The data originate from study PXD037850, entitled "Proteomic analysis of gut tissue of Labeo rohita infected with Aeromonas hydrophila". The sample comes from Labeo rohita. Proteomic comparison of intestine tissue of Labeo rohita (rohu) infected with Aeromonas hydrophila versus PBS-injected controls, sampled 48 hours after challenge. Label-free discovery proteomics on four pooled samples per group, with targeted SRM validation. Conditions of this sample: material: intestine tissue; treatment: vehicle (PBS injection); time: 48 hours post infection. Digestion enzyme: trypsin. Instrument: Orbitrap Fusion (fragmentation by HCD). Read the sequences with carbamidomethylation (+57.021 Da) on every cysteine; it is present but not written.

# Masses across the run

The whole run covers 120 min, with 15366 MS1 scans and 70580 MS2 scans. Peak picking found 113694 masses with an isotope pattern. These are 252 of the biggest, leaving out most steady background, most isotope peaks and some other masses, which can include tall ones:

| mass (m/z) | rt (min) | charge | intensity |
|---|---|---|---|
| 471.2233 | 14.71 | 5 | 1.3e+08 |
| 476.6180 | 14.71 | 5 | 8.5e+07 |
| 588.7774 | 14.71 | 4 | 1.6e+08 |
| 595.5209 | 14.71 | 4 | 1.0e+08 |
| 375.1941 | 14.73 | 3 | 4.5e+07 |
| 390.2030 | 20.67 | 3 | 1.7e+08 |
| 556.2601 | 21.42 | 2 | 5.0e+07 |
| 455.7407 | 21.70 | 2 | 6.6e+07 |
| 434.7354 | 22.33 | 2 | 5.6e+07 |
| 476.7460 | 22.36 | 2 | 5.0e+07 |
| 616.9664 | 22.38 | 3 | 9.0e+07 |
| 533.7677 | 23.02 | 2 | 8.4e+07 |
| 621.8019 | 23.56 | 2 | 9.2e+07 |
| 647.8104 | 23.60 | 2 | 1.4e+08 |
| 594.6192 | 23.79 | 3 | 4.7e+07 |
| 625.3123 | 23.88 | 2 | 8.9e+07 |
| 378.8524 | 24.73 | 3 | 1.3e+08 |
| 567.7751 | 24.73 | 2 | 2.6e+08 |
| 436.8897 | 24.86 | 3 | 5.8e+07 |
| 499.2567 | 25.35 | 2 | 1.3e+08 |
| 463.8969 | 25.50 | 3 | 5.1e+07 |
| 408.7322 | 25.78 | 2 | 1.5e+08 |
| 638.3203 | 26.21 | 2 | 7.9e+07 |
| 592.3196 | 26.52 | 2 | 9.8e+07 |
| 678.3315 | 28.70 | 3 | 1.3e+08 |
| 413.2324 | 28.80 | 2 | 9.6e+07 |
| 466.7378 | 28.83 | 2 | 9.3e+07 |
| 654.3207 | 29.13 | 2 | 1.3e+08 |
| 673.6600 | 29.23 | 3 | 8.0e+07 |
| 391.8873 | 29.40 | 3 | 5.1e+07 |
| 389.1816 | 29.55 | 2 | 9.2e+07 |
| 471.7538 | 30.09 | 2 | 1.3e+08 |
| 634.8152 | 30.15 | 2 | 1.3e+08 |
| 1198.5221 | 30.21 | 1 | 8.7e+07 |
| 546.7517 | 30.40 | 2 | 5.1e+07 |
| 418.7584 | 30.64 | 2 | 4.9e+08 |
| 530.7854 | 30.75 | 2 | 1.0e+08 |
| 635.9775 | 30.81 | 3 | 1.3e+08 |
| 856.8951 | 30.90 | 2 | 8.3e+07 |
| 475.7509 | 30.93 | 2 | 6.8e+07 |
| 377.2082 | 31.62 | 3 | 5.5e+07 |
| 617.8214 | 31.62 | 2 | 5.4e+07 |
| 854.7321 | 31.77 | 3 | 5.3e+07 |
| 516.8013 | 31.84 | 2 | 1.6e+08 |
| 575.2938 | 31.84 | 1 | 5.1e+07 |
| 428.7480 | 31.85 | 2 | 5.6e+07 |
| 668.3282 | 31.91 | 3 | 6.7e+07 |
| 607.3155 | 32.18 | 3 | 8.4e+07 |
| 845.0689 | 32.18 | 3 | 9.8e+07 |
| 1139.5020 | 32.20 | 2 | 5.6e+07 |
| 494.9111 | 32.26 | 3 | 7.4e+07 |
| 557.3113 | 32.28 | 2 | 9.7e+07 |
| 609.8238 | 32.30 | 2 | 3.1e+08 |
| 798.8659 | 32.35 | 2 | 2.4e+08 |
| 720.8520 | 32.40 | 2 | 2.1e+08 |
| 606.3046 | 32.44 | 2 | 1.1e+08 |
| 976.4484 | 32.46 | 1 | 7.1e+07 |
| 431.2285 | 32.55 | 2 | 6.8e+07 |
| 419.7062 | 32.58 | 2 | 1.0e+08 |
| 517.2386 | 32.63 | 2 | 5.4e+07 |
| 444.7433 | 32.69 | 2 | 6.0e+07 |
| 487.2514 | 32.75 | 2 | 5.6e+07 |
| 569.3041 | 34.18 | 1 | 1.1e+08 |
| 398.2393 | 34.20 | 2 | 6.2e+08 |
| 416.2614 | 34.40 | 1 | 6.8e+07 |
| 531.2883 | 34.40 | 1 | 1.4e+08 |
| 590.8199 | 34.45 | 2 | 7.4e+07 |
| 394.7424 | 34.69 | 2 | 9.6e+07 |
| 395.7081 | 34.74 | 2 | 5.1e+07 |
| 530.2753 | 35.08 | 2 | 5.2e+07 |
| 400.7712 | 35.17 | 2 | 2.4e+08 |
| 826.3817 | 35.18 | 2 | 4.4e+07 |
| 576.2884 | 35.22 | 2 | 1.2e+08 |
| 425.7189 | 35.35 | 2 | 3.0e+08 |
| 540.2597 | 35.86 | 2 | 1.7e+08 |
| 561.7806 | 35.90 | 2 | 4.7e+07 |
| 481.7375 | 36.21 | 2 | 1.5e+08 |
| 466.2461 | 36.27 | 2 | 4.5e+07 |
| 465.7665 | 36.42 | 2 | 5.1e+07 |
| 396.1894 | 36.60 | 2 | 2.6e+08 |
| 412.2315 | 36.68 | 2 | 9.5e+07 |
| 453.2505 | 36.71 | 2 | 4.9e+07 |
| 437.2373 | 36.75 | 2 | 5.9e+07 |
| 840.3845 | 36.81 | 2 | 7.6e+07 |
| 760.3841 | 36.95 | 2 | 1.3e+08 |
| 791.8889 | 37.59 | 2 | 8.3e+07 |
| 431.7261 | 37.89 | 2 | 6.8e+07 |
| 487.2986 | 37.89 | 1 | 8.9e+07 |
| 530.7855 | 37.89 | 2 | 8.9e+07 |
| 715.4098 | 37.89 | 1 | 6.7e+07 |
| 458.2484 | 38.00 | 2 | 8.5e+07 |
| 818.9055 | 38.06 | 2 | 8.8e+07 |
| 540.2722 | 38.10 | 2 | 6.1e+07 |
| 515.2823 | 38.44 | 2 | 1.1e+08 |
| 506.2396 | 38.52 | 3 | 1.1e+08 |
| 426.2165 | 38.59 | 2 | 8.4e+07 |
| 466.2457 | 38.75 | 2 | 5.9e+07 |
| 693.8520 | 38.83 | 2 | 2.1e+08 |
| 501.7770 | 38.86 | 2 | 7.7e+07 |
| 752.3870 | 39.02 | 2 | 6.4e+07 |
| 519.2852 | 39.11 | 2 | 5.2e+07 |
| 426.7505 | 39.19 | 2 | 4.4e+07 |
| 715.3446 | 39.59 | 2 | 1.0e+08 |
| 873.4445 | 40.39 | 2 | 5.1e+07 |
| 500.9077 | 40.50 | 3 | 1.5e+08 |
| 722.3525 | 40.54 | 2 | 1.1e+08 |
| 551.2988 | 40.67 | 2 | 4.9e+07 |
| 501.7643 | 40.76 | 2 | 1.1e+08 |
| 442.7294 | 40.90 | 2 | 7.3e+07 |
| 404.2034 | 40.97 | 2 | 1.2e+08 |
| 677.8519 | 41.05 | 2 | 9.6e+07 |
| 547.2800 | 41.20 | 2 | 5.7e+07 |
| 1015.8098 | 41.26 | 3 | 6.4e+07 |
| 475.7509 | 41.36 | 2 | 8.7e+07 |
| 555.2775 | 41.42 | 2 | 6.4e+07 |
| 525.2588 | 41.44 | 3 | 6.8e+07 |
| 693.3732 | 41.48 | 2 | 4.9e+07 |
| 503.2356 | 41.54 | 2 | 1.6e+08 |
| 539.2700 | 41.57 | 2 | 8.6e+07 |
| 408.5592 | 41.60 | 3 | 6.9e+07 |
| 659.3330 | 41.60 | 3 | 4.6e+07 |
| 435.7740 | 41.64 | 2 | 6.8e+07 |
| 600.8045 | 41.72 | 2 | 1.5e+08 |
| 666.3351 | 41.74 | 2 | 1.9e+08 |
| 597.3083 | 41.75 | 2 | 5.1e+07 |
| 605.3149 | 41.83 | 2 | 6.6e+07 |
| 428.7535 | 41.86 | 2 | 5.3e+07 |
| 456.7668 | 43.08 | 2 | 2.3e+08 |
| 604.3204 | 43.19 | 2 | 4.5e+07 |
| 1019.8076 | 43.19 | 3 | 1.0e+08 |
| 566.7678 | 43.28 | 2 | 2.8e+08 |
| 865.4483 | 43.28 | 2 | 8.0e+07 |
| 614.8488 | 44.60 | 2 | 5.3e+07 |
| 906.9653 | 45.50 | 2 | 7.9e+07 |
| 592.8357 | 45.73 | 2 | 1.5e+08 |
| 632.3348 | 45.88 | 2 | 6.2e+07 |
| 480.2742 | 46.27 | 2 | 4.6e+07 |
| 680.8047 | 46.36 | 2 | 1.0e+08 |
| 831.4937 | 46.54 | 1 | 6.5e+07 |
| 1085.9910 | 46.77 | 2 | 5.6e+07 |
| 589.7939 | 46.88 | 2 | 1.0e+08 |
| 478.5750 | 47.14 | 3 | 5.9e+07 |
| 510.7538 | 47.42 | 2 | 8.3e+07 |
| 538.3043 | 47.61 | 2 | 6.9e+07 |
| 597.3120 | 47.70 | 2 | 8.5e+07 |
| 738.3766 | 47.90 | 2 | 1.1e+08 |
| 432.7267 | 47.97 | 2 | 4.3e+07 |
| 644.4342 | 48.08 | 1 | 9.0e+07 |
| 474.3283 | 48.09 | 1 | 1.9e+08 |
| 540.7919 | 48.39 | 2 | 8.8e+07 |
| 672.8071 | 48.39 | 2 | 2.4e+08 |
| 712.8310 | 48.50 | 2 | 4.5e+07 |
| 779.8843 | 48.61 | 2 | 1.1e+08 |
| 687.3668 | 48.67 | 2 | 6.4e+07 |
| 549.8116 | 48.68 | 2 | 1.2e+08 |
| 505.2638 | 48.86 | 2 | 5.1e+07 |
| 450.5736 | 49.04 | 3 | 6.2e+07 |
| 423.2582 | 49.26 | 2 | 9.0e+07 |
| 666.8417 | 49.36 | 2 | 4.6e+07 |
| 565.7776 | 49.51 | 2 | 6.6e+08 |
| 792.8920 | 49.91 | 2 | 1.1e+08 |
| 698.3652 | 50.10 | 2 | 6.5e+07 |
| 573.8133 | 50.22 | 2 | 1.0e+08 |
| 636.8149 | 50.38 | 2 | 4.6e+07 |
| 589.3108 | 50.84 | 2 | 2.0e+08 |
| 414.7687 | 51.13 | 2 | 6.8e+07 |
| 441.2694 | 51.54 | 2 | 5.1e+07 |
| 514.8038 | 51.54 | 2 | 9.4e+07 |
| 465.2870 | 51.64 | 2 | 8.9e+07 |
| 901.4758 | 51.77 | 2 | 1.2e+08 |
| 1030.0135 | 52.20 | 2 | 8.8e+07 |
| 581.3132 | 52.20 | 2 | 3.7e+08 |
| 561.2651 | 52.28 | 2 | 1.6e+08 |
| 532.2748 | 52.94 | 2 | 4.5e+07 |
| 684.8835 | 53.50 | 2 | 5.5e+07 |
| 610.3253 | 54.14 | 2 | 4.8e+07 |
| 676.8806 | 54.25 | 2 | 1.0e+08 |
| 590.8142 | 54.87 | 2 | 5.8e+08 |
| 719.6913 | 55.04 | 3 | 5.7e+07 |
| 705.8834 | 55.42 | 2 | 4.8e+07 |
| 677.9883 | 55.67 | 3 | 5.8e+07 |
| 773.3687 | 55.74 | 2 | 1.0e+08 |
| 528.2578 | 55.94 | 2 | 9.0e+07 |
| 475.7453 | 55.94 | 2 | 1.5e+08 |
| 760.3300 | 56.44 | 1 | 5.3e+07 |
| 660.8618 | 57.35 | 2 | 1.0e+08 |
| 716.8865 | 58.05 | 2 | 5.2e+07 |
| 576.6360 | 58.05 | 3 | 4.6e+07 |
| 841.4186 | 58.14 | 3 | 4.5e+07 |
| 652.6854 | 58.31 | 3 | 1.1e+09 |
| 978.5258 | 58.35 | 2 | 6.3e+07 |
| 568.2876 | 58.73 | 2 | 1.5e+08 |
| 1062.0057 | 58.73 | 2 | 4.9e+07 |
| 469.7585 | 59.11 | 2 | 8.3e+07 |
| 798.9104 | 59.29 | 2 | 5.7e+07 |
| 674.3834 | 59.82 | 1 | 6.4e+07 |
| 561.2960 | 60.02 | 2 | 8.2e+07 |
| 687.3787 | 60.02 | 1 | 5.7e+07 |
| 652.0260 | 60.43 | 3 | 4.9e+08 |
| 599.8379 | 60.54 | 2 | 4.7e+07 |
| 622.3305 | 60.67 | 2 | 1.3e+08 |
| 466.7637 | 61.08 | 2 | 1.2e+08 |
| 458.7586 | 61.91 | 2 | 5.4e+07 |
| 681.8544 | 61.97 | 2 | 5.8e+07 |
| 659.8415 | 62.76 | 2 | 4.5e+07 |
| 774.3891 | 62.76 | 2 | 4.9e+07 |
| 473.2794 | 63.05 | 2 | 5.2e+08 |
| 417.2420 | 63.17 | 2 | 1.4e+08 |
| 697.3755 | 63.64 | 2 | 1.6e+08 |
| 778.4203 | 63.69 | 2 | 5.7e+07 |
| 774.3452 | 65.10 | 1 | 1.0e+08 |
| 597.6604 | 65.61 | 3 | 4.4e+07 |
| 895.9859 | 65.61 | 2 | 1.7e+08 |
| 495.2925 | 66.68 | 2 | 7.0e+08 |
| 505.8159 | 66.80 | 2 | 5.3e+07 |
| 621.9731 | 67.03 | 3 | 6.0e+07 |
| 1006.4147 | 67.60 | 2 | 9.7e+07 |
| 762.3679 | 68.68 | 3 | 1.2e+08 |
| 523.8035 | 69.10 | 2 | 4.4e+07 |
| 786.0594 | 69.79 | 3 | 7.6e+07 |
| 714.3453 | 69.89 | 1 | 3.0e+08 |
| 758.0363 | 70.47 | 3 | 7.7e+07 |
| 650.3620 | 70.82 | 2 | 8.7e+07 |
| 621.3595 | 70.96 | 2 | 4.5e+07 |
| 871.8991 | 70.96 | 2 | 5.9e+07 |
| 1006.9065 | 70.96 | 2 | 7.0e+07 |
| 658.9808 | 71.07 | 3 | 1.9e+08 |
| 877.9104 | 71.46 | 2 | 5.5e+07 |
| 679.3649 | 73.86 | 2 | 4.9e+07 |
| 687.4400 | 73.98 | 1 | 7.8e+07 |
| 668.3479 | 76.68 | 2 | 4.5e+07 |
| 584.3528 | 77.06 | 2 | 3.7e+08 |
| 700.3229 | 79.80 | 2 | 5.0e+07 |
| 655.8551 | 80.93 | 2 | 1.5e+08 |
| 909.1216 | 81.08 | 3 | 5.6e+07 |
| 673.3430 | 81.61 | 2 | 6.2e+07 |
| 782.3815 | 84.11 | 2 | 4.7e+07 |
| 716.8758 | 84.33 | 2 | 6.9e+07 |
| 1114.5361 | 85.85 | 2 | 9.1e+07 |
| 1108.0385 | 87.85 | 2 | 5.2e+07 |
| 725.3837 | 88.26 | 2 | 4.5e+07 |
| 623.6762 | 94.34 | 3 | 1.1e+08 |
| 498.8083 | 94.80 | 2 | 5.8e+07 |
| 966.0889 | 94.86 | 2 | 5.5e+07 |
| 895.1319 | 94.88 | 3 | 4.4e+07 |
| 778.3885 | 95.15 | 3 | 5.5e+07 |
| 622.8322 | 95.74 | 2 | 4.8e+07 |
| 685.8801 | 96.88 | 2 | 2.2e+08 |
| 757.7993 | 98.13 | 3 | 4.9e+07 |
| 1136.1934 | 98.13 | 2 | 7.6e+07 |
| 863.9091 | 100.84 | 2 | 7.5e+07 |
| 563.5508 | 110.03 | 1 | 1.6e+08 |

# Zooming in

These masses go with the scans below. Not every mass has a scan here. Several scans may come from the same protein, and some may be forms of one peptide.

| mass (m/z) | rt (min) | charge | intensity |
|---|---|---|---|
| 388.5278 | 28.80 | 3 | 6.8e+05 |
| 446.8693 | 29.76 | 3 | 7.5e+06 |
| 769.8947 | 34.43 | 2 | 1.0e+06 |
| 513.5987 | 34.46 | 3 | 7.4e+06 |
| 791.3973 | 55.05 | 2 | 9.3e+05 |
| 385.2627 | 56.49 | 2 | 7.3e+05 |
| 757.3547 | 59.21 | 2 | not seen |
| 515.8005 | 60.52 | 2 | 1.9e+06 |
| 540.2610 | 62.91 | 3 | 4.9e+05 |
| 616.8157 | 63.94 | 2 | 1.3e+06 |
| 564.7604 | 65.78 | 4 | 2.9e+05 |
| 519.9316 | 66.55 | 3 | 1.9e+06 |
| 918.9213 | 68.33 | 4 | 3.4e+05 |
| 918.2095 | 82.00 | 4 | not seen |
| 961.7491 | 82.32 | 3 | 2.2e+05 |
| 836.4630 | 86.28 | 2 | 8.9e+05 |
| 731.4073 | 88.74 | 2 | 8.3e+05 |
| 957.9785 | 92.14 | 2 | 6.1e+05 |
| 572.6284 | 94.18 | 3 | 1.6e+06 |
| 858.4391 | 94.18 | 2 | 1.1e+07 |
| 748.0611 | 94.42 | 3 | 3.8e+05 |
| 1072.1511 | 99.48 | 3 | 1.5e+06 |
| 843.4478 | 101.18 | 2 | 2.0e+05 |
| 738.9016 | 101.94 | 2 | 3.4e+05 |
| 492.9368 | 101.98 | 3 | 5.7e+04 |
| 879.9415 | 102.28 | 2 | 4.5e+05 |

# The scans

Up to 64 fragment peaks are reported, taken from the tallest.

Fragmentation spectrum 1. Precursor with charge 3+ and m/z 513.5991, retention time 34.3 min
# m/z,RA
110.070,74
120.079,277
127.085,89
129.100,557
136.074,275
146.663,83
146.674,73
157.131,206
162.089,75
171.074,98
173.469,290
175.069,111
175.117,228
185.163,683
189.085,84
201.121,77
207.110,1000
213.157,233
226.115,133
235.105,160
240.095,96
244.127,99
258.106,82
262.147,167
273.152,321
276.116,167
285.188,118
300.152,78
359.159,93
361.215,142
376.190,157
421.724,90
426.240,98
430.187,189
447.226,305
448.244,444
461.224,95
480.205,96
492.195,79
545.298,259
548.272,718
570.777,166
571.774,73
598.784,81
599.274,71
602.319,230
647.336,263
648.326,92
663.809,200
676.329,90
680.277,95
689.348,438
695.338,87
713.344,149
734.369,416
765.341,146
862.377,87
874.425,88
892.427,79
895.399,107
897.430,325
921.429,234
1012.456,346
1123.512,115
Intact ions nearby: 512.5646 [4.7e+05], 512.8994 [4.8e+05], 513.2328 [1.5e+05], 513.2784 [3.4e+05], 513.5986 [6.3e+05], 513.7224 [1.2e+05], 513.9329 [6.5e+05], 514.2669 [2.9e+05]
Possible identities:
1. IVADKDYSVTANSR - secure, 99%
From: L-lactate dehydrogenase (ROHU_026592, A0A498MKB6)
Labelled peaks: [(175.117, "y_1+"), (262.147, "y_2+"), (376.190, "y_3+"), (447.226, "y_4+"), (548.272, "y_5+"), (647.336, "y_6+"), (734.369, "y_7+"), (897.430, "y_8+"), (1012.456, "y_9+"), (570.777, "y_10++"), (663.809, "y_12++"), (713.344, "y_13++"), (213.157, "b_2+"), (892.427, "b_8+"), (359.159, "y_3-NH3+"), (874.425, "b_8-H2O+"), (185.163, "a_2+"), (430.187, "internal ADKD"), (136.074, "Imm-Y")]

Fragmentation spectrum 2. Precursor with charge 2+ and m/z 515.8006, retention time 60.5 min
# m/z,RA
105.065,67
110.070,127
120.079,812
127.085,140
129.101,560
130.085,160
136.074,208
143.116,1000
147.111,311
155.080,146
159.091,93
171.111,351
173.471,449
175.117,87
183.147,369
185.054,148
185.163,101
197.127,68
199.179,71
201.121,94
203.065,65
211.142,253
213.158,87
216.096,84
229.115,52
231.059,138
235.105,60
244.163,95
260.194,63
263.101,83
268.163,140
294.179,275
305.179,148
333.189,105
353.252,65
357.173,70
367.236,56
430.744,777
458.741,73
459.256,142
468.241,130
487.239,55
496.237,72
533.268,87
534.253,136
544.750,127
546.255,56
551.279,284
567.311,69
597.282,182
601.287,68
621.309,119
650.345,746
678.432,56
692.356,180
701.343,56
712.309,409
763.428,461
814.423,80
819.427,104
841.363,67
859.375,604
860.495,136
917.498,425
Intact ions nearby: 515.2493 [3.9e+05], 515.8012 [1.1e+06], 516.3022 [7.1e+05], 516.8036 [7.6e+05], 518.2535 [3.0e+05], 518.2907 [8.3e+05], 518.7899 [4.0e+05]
Possible identities:
1. LGPLVQEFK - secure, 99%
From: ubiquitinyl hydrolase 1 (H4Q32_016587, A0ABQ8M7F3)
Labelled peaks: [(147.111, "y_1+"), (294.179, "y_2+"), (551.279, "y_4+"), (650.345, "y_5+"), (763.428, "y_6+"), (430.744, "y_7++"), (917.498, "y_8+"), (459.256, "y_8++"), (171.111, "b_2+"), (268.163, "b_3+"), (129.101, "y_1-H2O+"), (130.085, "y_1-NH3+"), (533.268, "y_4-H2O+"), (534.253, "y_4-NH3+"), (143.116, "a_2+"), (127.085, "internal GP-CO"), (155.080, "internal GP"), (183.147, "internal PL-CO"), (185.163, "internal LV-CO"), (211.142, "internal PL"), (213.158, "internal LV"), (357.173, "internal VQE"), (567.311, "internal PLVQE"), (120.079, "Imm-F")]

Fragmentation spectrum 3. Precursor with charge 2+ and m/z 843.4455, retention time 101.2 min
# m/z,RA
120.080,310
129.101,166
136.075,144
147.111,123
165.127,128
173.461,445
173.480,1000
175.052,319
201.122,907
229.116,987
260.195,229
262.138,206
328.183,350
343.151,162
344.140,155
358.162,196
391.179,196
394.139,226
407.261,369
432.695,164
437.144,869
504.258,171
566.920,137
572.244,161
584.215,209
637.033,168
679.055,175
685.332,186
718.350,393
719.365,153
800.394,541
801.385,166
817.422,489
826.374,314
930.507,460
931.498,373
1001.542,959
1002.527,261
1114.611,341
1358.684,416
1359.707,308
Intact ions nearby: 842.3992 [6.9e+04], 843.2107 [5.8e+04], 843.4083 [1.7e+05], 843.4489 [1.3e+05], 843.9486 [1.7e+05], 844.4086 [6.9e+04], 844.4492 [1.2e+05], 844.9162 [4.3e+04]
Possible identities:
1. DLVDELALVDVIEDK - secure, 99%
From: a variant or close relative of L-lactate dehydrogenase (ROHU_026592, A0A498MKB6)
Labelled peaks: [(147.111, "y_1+"), (262.138, "y_2+"), (391.179, "y_3+"), (504.258, "y_4+"), (718.350, "y_6+"), (817.422, "y_7+"), (930.507, "y_8+"), (1001.542, "y_9+"), (1358.684, "y_12+"), (229.116, "b_2+"), (328.183, "b_3+"), (572.244, "b_5+"), (685.332, "b_6+"), (129.101, "y_1-H2O+"), (800.394, "y_7-NH3+"), (201.122, "a_2+"), (344.140, "internal VDE")]

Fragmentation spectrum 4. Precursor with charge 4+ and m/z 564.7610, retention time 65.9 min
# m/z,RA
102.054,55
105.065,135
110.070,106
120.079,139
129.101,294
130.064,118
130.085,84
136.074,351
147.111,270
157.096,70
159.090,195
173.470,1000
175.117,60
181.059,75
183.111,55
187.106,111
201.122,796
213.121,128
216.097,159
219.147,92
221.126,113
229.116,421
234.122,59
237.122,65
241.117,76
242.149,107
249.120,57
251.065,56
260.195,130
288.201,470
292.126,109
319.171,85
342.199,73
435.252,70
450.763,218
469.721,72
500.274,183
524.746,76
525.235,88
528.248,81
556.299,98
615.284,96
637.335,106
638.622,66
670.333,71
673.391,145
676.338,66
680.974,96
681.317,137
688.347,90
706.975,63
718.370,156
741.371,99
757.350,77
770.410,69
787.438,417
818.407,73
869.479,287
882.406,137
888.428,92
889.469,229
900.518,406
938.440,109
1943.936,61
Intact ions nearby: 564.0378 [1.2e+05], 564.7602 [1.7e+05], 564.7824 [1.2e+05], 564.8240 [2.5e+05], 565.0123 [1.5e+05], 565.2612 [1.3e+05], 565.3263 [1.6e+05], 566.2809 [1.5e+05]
Possible identities:
1. SQQERDPWYQWDHPDLR - probable, 90%
From: NADH dehydrogenase [ubiquinone] 1 beta subcomplex subunit 8, mitochondrial (ROHU_011497, A0A498LKL7)
Labelled peaks: [(175.117, "y_1+"), (288.201, "y_2+"), (500.274, "y_4+"), (637.335, "y_5+"), (319.171, "y_5++"), (938.440, "y_7+"), (469.721, "y_7++"), (615.284, "y_9++"), (680.974, "y_15+++"), (216.097, "b_2+"), (524.746, "y_8-H2O++"), (525.235, "y_8-NH3++"), (102.054, "Imm-E"), (110.070, "Imm-H"), (136.074, "Imm-Y"), (159.090, "Imm-W")]

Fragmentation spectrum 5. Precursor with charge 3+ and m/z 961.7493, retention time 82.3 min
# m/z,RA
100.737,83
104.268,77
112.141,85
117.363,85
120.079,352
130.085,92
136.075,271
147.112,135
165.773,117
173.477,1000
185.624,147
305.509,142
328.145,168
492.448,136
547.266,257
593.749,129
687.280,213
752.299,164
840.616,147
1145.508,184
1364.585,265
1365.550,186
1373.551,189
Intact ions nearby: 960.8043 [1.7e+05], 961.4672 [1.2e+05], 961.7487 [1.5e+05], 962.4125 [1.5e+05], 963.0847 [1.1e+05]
Possible identities: no peptide assigned

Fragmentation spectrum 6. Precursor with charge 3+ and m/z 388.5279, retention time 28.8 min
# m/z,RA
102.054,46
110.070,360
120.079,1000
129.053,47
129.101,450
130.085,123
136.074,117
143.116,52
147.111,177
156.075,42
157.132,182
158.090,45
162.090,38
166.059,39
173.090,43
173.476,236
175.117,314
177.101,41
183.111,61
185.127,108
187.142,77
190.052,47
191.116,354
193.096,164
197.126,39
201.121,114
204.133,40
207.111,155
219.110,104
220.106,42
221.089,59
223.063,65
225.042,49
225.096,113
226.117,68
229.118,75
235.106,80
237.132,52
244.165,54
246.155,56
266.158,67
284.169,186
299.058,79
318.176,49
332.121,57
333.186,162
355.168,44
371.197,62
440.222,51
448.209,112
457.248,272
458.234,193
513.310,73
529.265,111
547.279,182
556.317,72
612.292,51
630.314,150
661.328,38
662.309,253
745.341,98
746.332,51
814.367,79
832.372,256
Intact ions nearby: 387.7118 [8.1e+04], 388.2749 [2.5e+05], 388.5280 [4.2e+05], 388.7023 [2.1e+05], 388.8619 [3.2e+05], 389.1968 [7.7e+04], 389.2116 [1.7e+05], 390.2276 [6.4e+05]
Possible identities:
1. IAFSDTASSHK - secure, 99%
From: Epidermal differentiation-specific-like protein (ROHU_001543, A0A498P241)
Labelled peaks: [(147.111, "y_1+"), (284.169, "y_2+"), (371.197, "y_3+"), (458.234, "y_4+"), (529.265, "y_5+"), (630.314, "y_6+"), (745.341, "y_7+"), (832.372, "y_8+"), (185.127, "b_2+"), (129.101, "y_1-H2O+"), (130.085, "y_1-NH3+"), (266.158, "y_2-H2O+"), (177.101, "y_3-H2O++"), (440.222, "y_4-H2O+"), (814.367, "y_8-H2O+"), (157.132, "a_2+"), (110.070, "Imm-H"), (120.079, "Imm-F")]

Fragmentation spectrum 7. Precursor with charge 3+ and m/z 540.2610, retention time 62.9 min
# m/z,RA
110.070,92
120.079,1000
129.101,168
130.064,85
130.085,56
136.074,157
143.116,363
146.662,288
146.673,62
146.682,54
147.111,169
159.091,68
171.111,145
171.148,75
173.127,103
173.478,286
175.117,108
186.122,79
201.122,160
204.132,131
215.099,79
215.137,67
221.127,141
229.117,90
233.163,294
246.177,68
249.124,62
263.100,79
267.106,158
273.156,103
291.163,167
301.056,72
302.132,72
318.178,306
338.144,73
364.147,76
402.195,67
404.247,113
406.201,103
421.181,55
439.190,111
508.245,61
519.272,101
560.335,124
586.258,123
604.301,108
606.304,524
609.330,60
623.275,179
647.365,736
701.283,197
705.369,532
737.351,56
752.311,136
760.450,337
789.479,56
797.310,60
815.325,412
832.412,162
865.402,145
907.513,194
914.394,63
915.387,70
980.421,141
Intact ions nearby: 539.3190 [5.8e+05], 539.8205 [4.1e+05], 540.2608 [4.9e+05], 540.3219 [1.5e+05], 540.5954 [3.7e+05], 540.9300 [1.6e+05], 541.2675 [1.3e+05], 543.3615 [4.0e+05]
Possible identities:
1. HEATFDNVVSDLSGK - secure, 99%
From: Receptor expression-enhancing protein (ROHU_015478, A0A498NPR9)
Labelled peaks: [(147.111, "y_1+"), (204.132, "y_2+"), (291.163, "y_3+"), (404.247, "y_4+"), (519.272, "y_5+"), (606.304, "y_6+"), (705.369, "y_7+"), (267.106, "b_2+"), (338.144, "b_3+"), (439.190, "b_4+"), (586.258, "b_5+"), (701.283, "b_6+"), (815.325, "b_7+"), (914.394, "b_8+"), (129.101, "y_1-H2O+"), (130.085, "y_1-NH3+"), (186.122, "y_2-H2O+"), (273.156, "y_3-H2O+"), (421.181, "b_4-H2O+"), (797.310, "b_7-H2O+"), (173.127, "internal LS-CO"), (201.122, "internal LS"), (229.117, "internal DL"), (263.100, "internal FD"), (302.132, "internal EAT"), (364.147, "internal TFD"), (110.070, "Imm-H"), (120.079, "Imm-F")]
Further peaks fit a co-eluting peptide: GLFLSSGAVVK (2+), giving b_2+ 171.111, b_3+ 318.178, y_6+ 560.335, y_7+ 647.365, y_8+ 760.450, y_9+ 907.513

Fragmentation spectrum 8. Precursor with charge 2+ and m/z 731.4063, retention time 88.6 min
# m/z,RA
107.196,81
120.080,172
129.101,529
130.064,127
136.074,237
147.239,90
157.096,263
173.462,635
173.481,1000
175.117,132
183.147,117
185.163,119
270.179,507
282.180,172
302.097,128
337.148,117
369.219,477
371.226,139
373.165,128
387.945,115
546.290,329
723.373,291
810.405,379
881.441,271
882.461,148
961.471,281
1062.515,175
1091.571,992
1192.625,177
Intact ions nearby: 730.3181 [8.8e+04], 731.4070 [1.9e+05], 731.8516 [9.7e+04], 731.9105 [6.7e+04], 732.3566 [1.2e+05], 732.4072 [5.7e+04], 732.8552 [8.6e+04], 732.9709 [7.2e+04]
Possible identities:
1. [+43.0058]-LITPLASGPAEPPR - probable, 85%
2. something unlisted - outside chance, 15%
From: L-lactate dehydrogenase (ROHU_026592, A0A498MKB6)
Labelled peaks: [(175.117, "y_1+"), (369.219, "y_3+"), (723.373, "y_7+"), (810.405, "y_8+"), (881.441, "y_9+"), (1091.571, "y_11+"), (546.290, "y_11++"), (1192.625, "y_12+"), (157.096, "b_1+"), (270.179, "b_2+"), (371.226, "b_3+"), (129.101, "a_1+"), (282.180, "internal PLA")]

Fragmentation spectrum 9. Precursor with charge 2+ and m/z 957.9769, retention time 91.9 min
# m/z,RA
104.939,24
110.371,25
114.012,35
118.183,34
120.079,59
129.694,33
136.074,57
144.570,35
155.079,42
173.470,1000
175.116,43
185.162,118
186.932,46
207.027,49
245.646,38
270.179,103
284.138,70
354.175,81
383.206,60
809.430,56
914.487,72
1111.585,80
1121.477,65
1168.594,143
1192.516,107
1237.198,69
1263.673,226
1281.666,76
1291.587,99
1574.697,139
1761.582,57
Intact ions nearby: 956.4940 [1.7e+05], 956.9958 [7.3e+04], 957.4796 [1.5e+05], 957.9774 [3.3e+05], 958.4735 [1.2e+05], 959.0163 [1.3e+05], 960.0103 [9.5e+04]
Possible identities:
1. VIGAPWVAYYENNFSGK - probable, 90%
From: Epidermal differentiation-specific-like protein (ROHU_001543, A0A498P241)
Labelled peaks: [(1121.477, "y_9+"), (1192.516, "y_10+"), (1291.587, "y_11+"), (1574.697, "y_13+"), (270.179, "b_3+"), (185.162, "a_2+"), (383.206, "internal PWV"), (120.079, "Imm-F"), (136.074, "Imm-Y")]

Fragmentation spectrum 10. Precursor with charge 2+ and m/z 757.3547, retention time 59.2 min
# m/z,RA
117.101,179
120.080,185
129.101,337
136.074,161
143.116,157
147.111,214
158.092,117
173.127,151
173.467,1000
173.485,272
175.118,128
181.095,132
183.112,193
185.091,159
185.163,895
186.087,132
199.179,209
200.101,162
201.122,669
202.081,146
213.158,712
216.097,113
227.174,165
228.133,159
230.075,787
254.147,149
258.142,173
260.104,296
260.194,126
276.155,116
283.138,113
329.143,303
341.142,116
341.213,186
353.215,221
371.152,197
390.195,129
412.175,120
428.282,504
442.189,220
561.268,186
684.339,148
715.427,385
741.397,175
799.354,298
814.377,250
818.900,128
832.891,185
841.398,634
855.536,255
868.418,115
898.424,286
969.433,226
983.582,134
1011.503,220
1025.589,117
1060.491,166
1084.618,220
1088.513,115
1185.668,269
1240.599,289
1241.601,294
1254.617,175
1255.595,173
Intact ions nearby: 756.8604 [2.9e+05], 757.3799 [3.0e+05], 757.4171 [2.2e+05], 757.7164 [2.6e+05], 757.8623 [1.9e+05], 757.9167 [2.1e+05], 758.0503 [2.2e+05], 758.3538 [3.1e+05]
Possible identities:
1. VCNEIVDTCLYK - probable, 90%
From: Protein phosphatase 1B (ROHU_026852, A0A498MDX5)
Labelled peaks: [(147.111, "y_1+"), (684.339, "y_5+"), (799.354, "y_6+"), (898.424, "y_7+"), (1011.503, "y_8+"), (1254.617, "y_10+"), (260.104, "b_2+"), (129.101, "y_1-H2O+"), (136.074, "Imm-Y")]

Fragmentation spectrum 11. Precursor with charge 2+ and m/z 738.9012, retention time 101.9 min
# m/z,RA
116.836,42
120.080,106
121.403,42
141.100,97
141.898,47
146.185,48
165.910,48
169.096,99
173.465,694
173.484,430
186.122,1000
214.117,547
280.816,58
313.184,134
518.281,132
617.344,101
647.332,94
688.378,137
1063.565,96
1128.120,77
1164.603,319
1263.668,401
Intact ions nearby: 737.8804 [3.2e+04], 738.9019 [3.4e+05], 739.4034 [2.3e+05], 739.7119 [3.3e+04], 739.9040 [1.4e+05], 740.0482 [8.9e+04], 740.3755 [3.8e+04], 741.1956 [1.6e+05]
Possible identities:
1. NVVTDFLAVLEEK - secure, 99%
From: Receptor expression-enhancing protein (ROHU_015478, A0A498NPR9)
Labelled peaks: [(518.281, "y_4+"), (617.344, "y_5+"), (688.378, "y_6+"), (1063.565, "y_9+"), (1164.603, "y_10+"), (1263.668, "y_11+"), (214.117, "b_2+"), (313.184, "b_3+"), (186.122, "a_2+"), (120.080, "Imm-F")]

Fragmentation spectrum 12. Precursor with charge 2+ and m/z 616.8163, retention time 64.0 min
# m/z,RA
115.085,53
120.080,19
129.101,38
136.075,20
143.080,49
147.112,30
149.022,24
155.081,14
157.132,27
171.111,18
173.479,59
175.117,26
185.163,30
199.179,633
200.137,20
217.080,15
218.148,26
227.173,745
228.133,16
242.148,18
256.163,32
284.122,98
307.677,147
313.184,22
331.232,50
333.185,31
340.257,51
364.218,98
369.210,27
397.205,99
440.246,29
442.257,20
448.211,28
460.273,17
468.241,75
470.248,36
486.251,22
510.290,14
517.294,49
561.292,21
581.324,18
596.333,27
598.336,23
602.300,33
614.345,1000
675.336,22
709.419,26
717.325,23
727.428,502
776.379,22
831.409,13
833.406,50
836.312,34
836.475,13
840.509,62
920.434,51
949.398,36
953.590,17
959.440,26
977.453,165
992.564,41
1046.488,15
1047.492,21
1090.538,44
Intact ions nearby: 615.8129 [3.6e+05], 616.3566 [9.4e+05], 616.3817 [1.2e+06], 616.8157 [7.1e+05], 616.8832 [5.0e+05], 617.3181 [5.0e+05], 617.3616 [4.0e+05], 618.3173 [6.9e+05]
Possible identities:
1. [+43.0058]-VIGSGTNLDSAR - uncertain, 40%
2. something unlisted - uncertain, 60%
From: L-lactate dehydrogenase (ROHU_026592, A0A498MKB6), if the peptide is right
Labelled peaks: [(175.117, "y_1+"), (333.185, "y_3+"), (448.211, "y_4+"), (561.292, "y_5+"), (675.336, "y_6+"), (776.379, "y_7+"), (833.406, "y_8+"), (920.434, "y_9+"), (977.453, "y_10+"), (1090.538, "y_11+"), (143.080, "b_1+"), (256.163, "b_2+"), (313.184, "b_3+"), (959.440, "y_10-H2O+"), (115.085, "a_1+")]

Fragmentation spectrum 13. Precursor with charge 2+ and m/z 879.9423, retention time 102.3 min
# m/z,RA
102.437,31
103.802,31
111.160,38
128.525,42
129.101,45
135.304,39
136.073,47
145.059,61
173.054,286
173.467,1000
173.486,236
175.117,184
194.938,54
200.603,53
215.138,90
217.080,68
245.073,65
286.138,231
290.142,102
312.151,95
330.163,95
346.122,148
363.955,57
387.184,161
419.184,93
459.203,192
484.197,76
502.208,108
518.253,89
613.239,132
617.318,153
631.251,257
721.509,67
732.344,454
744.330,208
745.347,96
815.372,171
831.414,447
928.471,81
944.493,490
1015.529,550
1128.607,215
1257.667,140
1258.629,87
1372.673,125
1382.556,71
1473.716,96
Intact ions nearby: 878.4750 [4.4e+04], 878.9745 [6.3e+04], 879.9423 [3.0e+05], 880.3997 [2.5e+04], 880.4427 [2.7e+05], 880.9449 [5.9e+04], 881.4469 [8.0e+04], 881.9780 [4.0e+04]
Possible identities:
1. [+43.0058]-ELTDELALVDVVEDR - probable, 90%
From: L-lactate dehydrogenase (ROHU_026592, A0A498MKB6)
Labelled peaks: [(175.117, "y_1+"), (290.142, "y_2+"), (419.184, "y_3+"), (518.253, "y_4+"), (617.318, "y_5+"), (732.344, "y_6+"), (831.414, "y_7+"), (944.493, "y_8+"), (1015.529, "y_9+"), (1128.607, "y_10+"), (1257.667, "y_11+"), (1372.673, "y_12+"), (1473.716, "y_13+"), (173.054, "b_1+"), (286.138, "b_2+"), (387.184, "b_3+"), (502.208, "b_4+"), (631.251, "b_5+"), (744.330, "b_6+"), (815.372, "b_7+"), (484.197, "b_4-H2O+"), (613.239, "b_5-H2O+"), (145.059, "a_1+"), (215.138, "internal LT"), (217.080, "internal TD"), (245.073, "internal DE"), (312.151, "internal LTD-H2O"), (330.163, "internal LTD"), (346.122, "internal TDE"), (459.203, "internal LTDE")]

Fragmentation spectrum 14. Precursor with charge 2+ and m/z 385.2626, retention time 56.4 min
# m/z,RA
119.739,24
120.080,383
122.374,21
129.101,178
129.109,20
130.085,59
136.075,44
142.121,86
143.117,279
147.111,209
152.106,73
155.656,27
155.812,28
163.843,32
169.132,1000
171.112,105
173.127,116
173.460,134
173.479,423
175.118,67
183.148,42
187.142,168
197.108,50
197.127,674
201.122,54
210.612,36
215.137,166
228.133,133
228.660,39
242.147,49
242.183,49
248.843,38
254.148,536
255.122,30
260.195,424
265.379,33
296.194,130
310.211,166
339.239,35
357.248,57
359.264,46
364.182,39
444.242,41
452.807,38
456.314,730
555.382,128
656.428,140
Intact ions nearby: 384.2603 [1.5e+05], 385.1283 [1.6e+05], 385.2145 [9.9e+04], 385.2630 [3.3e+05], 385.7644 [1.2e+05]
Possible identities:
1. LTVPVLK - secure, 99%
From: ubiquitinyl hydrolase 1 (H4Q32_016587, A0ABQ8M7F3)
Labelled peaks: [(147.111, "y_1+"), (260.195, "y_2+"), (359.264, "y_3+"), (456.314, "y_4+"), (228.660, "y_4++"), (555.382, "y_5+"), (656.428, "y_6+"), (215.137, "b_2+"), (129.101, "y_1-H2O+"), (130.085, "y_1-NH3+"), (242.183, "y_2-H2O+"), (197.127, "b_2-H2O+"), (296.194, "b_3-H2O+"), (187.142, "a_2+"), (310.211, "internal PVL")]

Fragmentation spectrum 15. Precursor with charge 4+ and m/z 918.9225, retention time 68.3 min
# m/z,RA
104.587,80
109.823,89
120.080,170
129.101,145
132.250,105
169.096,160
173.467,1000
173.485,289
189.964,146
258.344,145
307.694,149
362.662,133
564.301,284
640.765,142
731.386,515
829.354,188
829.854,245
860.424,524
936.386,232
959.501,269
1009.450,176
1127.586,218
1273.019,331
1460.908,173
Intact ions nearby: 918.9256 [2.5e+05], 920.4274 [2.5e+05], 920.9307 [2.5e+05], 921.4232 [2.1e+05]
Possible identities:
1. YCCEHLLEHITSNPDFQGGGGGGGPAVEPSVDSVK at M+2 - uncertain, 60%
2. something unlisted - uncertain, 40%
From: Protein phosphatase 1B (ROHU_026852, A0A498MDX5), if the peptide is right
Labelled peaks: [(731.386, "y_7+"), (860.424, "y_8+"), (959.501, "y_9+"), (1127.586, "y_11+"), (564.301, "y_11++"), (829.354, "b_13++"), (129.101, "y_1-H2O+"), (120.080, "Imm-F"), (829.854, "b_13++ isotope")]

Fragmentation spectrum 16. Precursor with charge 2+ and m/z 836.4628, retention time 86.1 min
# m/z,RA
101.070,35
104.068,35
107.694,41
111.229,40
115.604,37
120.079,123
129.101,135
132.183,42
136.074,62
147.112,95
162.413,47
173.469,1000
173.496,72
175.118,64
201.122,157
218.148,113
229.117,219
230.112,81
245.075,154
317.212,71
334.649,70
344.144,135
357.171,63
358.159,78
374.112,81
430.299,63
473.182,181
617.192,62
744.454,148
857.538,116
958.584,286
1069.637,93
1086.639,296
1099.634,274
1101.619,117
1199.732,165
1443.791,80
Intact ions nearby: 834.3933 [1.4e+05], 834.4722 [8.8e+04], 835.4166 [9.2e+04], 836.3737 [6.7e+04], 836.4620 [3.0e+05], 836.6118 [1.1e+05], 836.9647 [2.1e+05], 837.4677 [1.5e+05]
Possible identities:
1. VEDEIQTLSQVLVAK - secure, 99%
From: Tumor D52-like isoform X3 (ROHU_006784, A0A498MLK3)
Labelled peaks: [(147.112, "y_1+"), (218.148, "y_2+"), (317.212, "y_3+"), (430.299, "y_4+"), (744.454, "y_7+"), (857.538, "y_8+"), (958.584, "y_9+"), (1086.639, "y_10+"), (1199.732, "y_11+"), (1443.791, "y_13+"), (229.117, "b_2+"), (344.144, "b_3+"), (473.182, "b_4+"), (129.101, "y_1-H2O+"), (201.122, "a_2+"), (230.112, "internal QT"), (245.075, "internal ED"), (358.159, "internal DEI"), (101.070, "Imm-Q")]

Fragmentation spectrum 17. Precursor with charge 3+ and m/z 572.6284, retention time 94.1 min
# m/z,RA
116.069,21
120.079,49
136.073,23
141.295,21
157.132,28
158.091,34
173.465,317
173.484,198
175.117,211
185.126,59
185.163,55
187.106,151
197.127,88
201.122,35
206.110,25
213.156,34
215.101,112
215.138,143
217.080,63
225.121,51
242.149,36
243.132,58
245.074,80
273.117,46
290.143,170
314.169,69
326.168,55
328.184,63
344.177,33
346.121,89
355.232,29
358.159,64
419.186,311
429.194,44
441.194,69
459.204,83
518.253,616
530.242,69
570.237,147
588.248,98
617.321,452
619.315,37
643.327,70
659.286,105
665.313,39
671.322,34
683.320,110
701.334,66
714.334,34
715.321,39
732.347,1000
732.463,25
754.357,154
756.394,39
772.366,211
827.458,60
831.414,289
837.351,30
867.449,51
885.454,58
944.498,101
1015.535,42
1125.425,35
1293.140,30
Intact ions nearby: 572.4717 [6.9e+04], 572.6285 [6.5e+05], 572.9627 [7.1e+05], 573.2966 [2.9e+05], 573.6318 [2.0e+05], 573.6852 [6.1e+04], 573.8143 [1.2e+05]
Against scan 13, this peptide measures about 43.01 Da lighter. Recurring here: scan 13's y_2+, y_3+, y_4+, y_5+, y_6+, y_7+, y_8+ and y_9+. Moved by the same mass: scan 13's b_2+ to 243.132, b_3+ to 344.177, b_4+ to 459.204, b_5+ to 588.248, b_6+ to 701.334.
Possible identities:
1. ELTDELALVDVVEDR - secure, 99%
From: L-lactate dehydrogenase (ROHU_026592, A0A498MKB6)
Labelled peaks: [(175.117, "y_1+"), (290.143, "y_2+"), (419.186, "y_3+"), (518.253, "y_4+"), (617.321, "y_5+"), (732.347, "y_6+"), (831.414, "y_7+"), (944.498, "y_8+"), (1015.535, "y_9+"), (243.132, "b_2+"), (344.177, "b_3+"), (459.204, "b_4+"), (588.248, "b_5+"), (701.334, "b_6+"), (772.366, "b_7+"), (885.454, "b_8+"), (158.091, "y_1-NH3+"), (273.117, "y_2-NH3+"), (714.334, "y_6-H2O+"), (715.321, "y_6-NH3+"), (225.121, "b_2-H2O+"), (326.168, "b_3-H2O+"), (441.194, "b_4-H2O+"), (570.237, "b_5-H2O+"), (683.320, "b_6-H2O+"), (754.357, "b_7-H2O+"), (867.449, "b_8-H2O+"), (215.138, "a_2+"), (157.132, "internal LA-CO"), (185.126, "internal LA"), (187.106, "internal VD-CO"), (215.101, "internal VD"), (217.080, "internal TD"), (245.074, "internal DE"), (314.169, "internal ELA"), (328.184, "internal LVD"), (346.121, "internal TDE"), (358.159, "internal DEL"), (429.194, "internal DELA")]

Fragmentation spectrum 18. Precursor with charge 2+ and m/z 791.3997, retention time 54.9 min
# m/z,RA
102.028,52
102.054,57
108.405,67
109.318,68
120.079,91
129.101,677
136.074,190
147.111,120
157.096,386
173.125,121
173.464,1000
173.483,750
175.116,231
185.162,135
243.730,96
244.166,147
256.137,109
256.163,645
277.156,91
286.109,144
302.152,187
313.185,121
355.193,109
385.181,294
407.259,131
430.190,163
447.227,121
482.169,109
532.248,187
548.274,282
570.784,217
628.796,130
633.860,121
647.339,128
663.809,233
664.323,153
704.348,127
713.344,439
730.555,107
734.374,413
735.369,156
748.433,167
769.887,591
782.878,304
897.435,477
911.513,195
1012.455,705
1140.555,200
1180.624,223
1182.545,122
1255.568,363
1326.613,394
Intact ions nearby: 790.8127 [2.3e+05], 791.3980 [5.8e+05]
Compared with scan 1, the neutral mass is about 43.01 Da heavier. The peaks in common include that scan's y_5+, y_6+, y_7+, y_8+, y_9+, y_10++, y_12++ and y_13++. Shifted by that mass: scan 1's b_2+ to 256.163.
Possible identities:
1. [+43.0058]-IVADKDYSVTANSR - probable, 85%
2. something unlisted - outside chance, 15%
From: L-lactate dehydrogenase (ROHU_026592, A0A498MKB6)
Labelled peaks: [(175.116, "y_1+"), (447.227, "y_4+"), (548.274, "y_5+"), (647.339, "y_6+"), (734.374, "y_7+"), (897.435, "y_8+"), (1012.455, "y_9+"), (1140.555, "y_10+"), (570.784, "y_10++"), (1255.568, "y_11+"), (1326.613, "y_12+"), (663.809, "y_12++"), (713.344, "y_13++"), (157.096, "b_1+"), (256.163, "b_2+"), (129.101, "a_1+"), (782.878, "prec-NH3++"), (430.190, "internal ADKD"), (136.074, "Imm-Y")]

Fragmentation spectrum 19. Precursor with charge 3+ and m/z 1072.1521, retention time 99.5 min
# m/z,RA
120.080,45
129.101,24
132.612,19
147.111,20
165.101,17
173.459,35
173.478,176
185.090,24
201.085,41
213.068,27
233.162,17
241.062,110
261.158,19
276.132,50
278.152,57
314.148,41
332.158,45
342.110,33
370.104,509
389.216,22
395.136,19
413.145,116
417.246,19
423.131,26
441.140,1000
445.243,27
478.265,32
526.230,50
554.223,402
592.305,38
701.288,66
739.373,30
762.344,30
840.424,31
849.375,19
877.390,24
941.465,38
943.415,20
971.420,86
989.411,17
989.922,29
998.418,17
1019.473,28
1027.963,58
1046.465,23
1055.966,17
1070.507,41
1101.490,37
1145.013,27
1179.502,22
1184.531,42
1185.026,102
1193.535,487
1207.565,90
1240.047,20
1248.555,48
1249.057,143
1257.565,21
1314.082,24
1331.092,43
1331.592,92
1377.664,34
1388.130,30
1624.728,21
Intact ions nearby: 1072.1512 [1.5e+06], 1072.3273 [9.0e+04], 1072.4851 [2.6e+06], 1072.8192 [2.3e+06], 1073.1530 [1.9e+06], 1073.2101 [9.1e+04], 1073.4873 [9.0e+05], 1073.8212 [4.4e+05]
Possible identities: not identified

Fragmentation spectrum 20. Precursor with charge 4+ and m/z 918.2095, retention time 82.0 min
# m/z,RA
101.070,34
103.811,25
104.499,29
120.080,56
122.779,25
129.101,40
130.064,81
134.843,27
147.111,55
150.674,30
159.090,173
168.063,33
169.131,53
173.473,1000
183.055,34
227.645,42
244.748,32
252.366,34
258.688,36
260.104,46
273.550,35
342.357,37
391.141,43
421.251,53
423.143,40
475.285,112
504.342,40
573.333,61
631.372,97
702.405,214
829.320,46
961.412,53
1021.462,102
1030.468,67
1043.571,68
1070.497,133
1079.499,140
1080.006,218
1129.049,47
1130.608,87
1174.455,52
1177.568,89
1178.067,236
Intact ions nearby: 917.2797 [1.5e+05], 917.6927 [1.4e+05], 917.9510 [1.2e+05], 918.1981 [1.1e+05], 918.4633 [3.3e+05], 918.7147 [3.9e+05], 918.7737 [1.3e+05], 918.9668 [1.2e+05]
Possible identities:
1. LGIHSSSFNGYILGEHGDSSVPVWSGANVAGVSLQK - probable, 90%
From: L-lactate dehydrogenase (ROHU_026592, A0A498MKB6)
Labelled peaks: [(147.111, "y_1+"), (475.285, "y_4+"), (631.372, "y_6+"), (702.405, "y_7+"), (1043.571, "y_11+"), (1130.608, "y_12+"), (421.251, "b_4+"), (1079.499, "b_21++"), (1177.568, "b_23++"), (129.101, "y_1-H2O+"), (1021.462, "b_20-NH3++"), (1070.497, "b_21-H2O++"), (101.070, "Imm-Q"), (120.080, "Imm-F"), (159.090, "Imm-W"), (1080.006, "b_21++ isotope"), (1178.067, "b_23++ isotope")]

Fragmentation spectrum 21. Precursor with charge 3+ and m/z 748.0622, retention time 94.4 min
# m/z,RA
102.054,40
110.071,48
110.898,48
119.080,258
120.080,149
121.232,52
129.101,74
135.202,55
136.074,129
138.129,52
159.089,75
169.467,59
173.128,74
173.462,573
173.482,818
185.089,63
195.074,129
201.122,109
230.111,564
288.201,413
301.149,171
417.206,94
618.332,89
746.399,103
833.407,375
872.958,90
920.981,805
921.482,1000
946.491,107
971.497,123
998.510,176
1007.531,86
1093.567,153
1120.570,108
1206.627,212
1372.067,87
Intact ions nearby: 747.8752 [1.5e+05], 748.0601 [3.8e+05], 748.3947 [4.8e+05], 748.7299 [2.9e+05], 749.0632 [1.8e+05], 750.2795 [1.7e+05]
Possible identities:
1. TQATPPGFHVIFLPFADDIR - probable, 90%
From: ubiquitinyl hydrolase 1 (H4Q32_016587, A0ABQ8M7F3)
Labelled peaks: [(288.201, "y_2+"), (833.407, "y_7+"), (417.206, "y_7++"), (946.491, "y_8+"), (1093.567, "y_9+"), (1206.627, "y_10+"), (920.981, "y_16++"), (971.497, "y_17++"), (230.111, "b_2+"), (301.149, "b_3+"), (998.510, "y_18-NH3++"), (110.071, "Imm-H"), (120.080, "Imm-F"), (921.482, "y_16++ isotope")]

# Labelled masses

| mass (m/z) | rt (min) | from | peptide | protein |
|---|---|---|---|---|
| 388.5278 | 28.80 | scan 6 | IAFSDTASSHK | Epidermal differentiation-specific-like protein (A0A498P241) |
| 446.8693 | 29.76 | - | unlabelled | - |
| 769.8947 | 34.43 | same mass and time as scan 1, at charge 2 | IVADKDYSVTANSR | L-lactate dehydrogenase (A0A498MKB6) |
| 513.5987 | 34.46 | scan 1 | IVADKDYSVTANSR | L-lactate dehydrogenase (A0A498MKB6) |
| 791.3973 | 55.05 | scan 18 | [+43.0058]-IVADKDYSVTANSR | L-lactate dehydrogenase (A0A498MKB6) |
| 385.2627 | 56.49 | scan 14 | LTVPVLK | ubiquitinyl hydrolase 1 (A0ABQ8M7F3) |
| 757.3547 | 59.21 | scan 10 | VCNEIVDTCLYK | Protein phosphatase 1B (A0A498MDX5) |
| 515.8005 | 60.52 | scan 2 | LGPLVQEFK | ubiquitinyl hydrolase 1 (A0ABQ8M7F3) |
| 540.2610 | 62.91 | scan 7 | HEATFDNVVSDLSGK | Receptor expression-enhancing protein (A0A498NPR9) |
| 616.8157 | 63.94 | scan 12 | [+43.0058]-VIGSGTNLDSAR (only a guess) | L-lactate dehydrogenase (A0A498MKB6), if the peptide is right |
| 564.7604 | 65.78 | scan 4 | SQQERDPWYQWDHPDLR | NADH dehydrogenase [ubiquinone] 1 beta subcomplex subunit 8, mitochondrial (A0A498LKL7) |
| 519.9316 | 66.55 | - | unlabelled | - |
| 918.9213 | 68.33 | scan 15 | YCCEHLLEHITSNPDFQGGGGGGGPAVEPSVDSVK at M+2 (uncertain) | Protein phosphatase 1B (A0A498MDX5), if the peptide is right |
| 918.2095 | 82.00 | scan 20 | LGIHSSSFNGYILGEHGDSSVPVWSGANVAGVSLQK | L-lactate dehydrogenase (A0A498MKB6) |
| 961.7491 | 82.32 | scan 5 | unlabelled | - |
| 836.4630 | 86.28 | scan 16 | VEDEIQTLSQVLVAK | Tumor D52-like isoform X3 (A0A498MLK3) |
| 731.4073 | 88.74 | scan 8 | [+43.0058]-LITPLASGPAEPPR | L-lactate dehydrogenase (A0A498MKB6) |
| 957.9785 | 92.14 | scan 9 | VIGAPWVAYYENNFSGK | Epidermal differentiation-specific-like protein (A0A498P241) |
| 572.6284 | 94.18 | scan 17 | ELTDELALVDVVEDR | L-lactate dehydrogenase (A0A498MKB6) |
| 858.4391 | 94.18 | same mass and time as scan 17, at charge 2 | ELTDELALVDVVEDR | L-lactate dehydrogenase (A0A498MKB6) |
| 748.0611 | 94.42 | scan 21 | TQATPPGFHVIFLPFADDIR | ubiquitinyl hydrolase 1 (A0ABQ8M7F3) |
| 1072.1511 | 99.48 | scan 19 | unlabelled | - |
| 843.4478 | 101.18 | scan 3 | DLVDELALVDVIEDK | a variant or close relative of L-lactate dehydrogenase (A0A498MKB6) |
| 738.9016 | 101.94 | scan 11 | NVVTDFLAVLEEK | Receptor expression-enhancing protein (A0A498NPR9) |
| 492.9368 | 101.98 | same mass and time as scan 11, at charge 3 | NVVTDFLAVLEEK | Receptor expression-enhancing protein (A0A498NPR9) |
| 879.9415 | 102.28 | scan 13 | [+43.0058]-ELTDELALVDVVEDR | L-lactate dehydrogenase (A0A498MKB6) |

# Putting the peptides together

- Scans 1, 3, 8, 13, 17, 18 and 20: 5 peptides of L-lactate dehydrogenase (ROHU_026592, A0A498MKB6) or of its close relatives. Scan 12 may belong here too.
- Scans 2, 14 and 21: 3 peptides of ubiquitinyl hydrolase 1 (H4Q32_016587, A0ABQ8M7F3). These scans cover residues 422-441, 515-523 and 575-581 of its 877 residues.
- Scans 6 and 9: 2 peptides of Epidermal differentiation-specific-like protein (ROHU_001543, A0A498P241). These scans cover residues 40-56 and 113-123 of its 176 residues.
- Scans 7 and 11: 2 peptides of Receptor expression-enhancing protein (ROHU_015478, A0A498NPR9). These scans cover residues 17-29 and 148-162 of its 181 residues.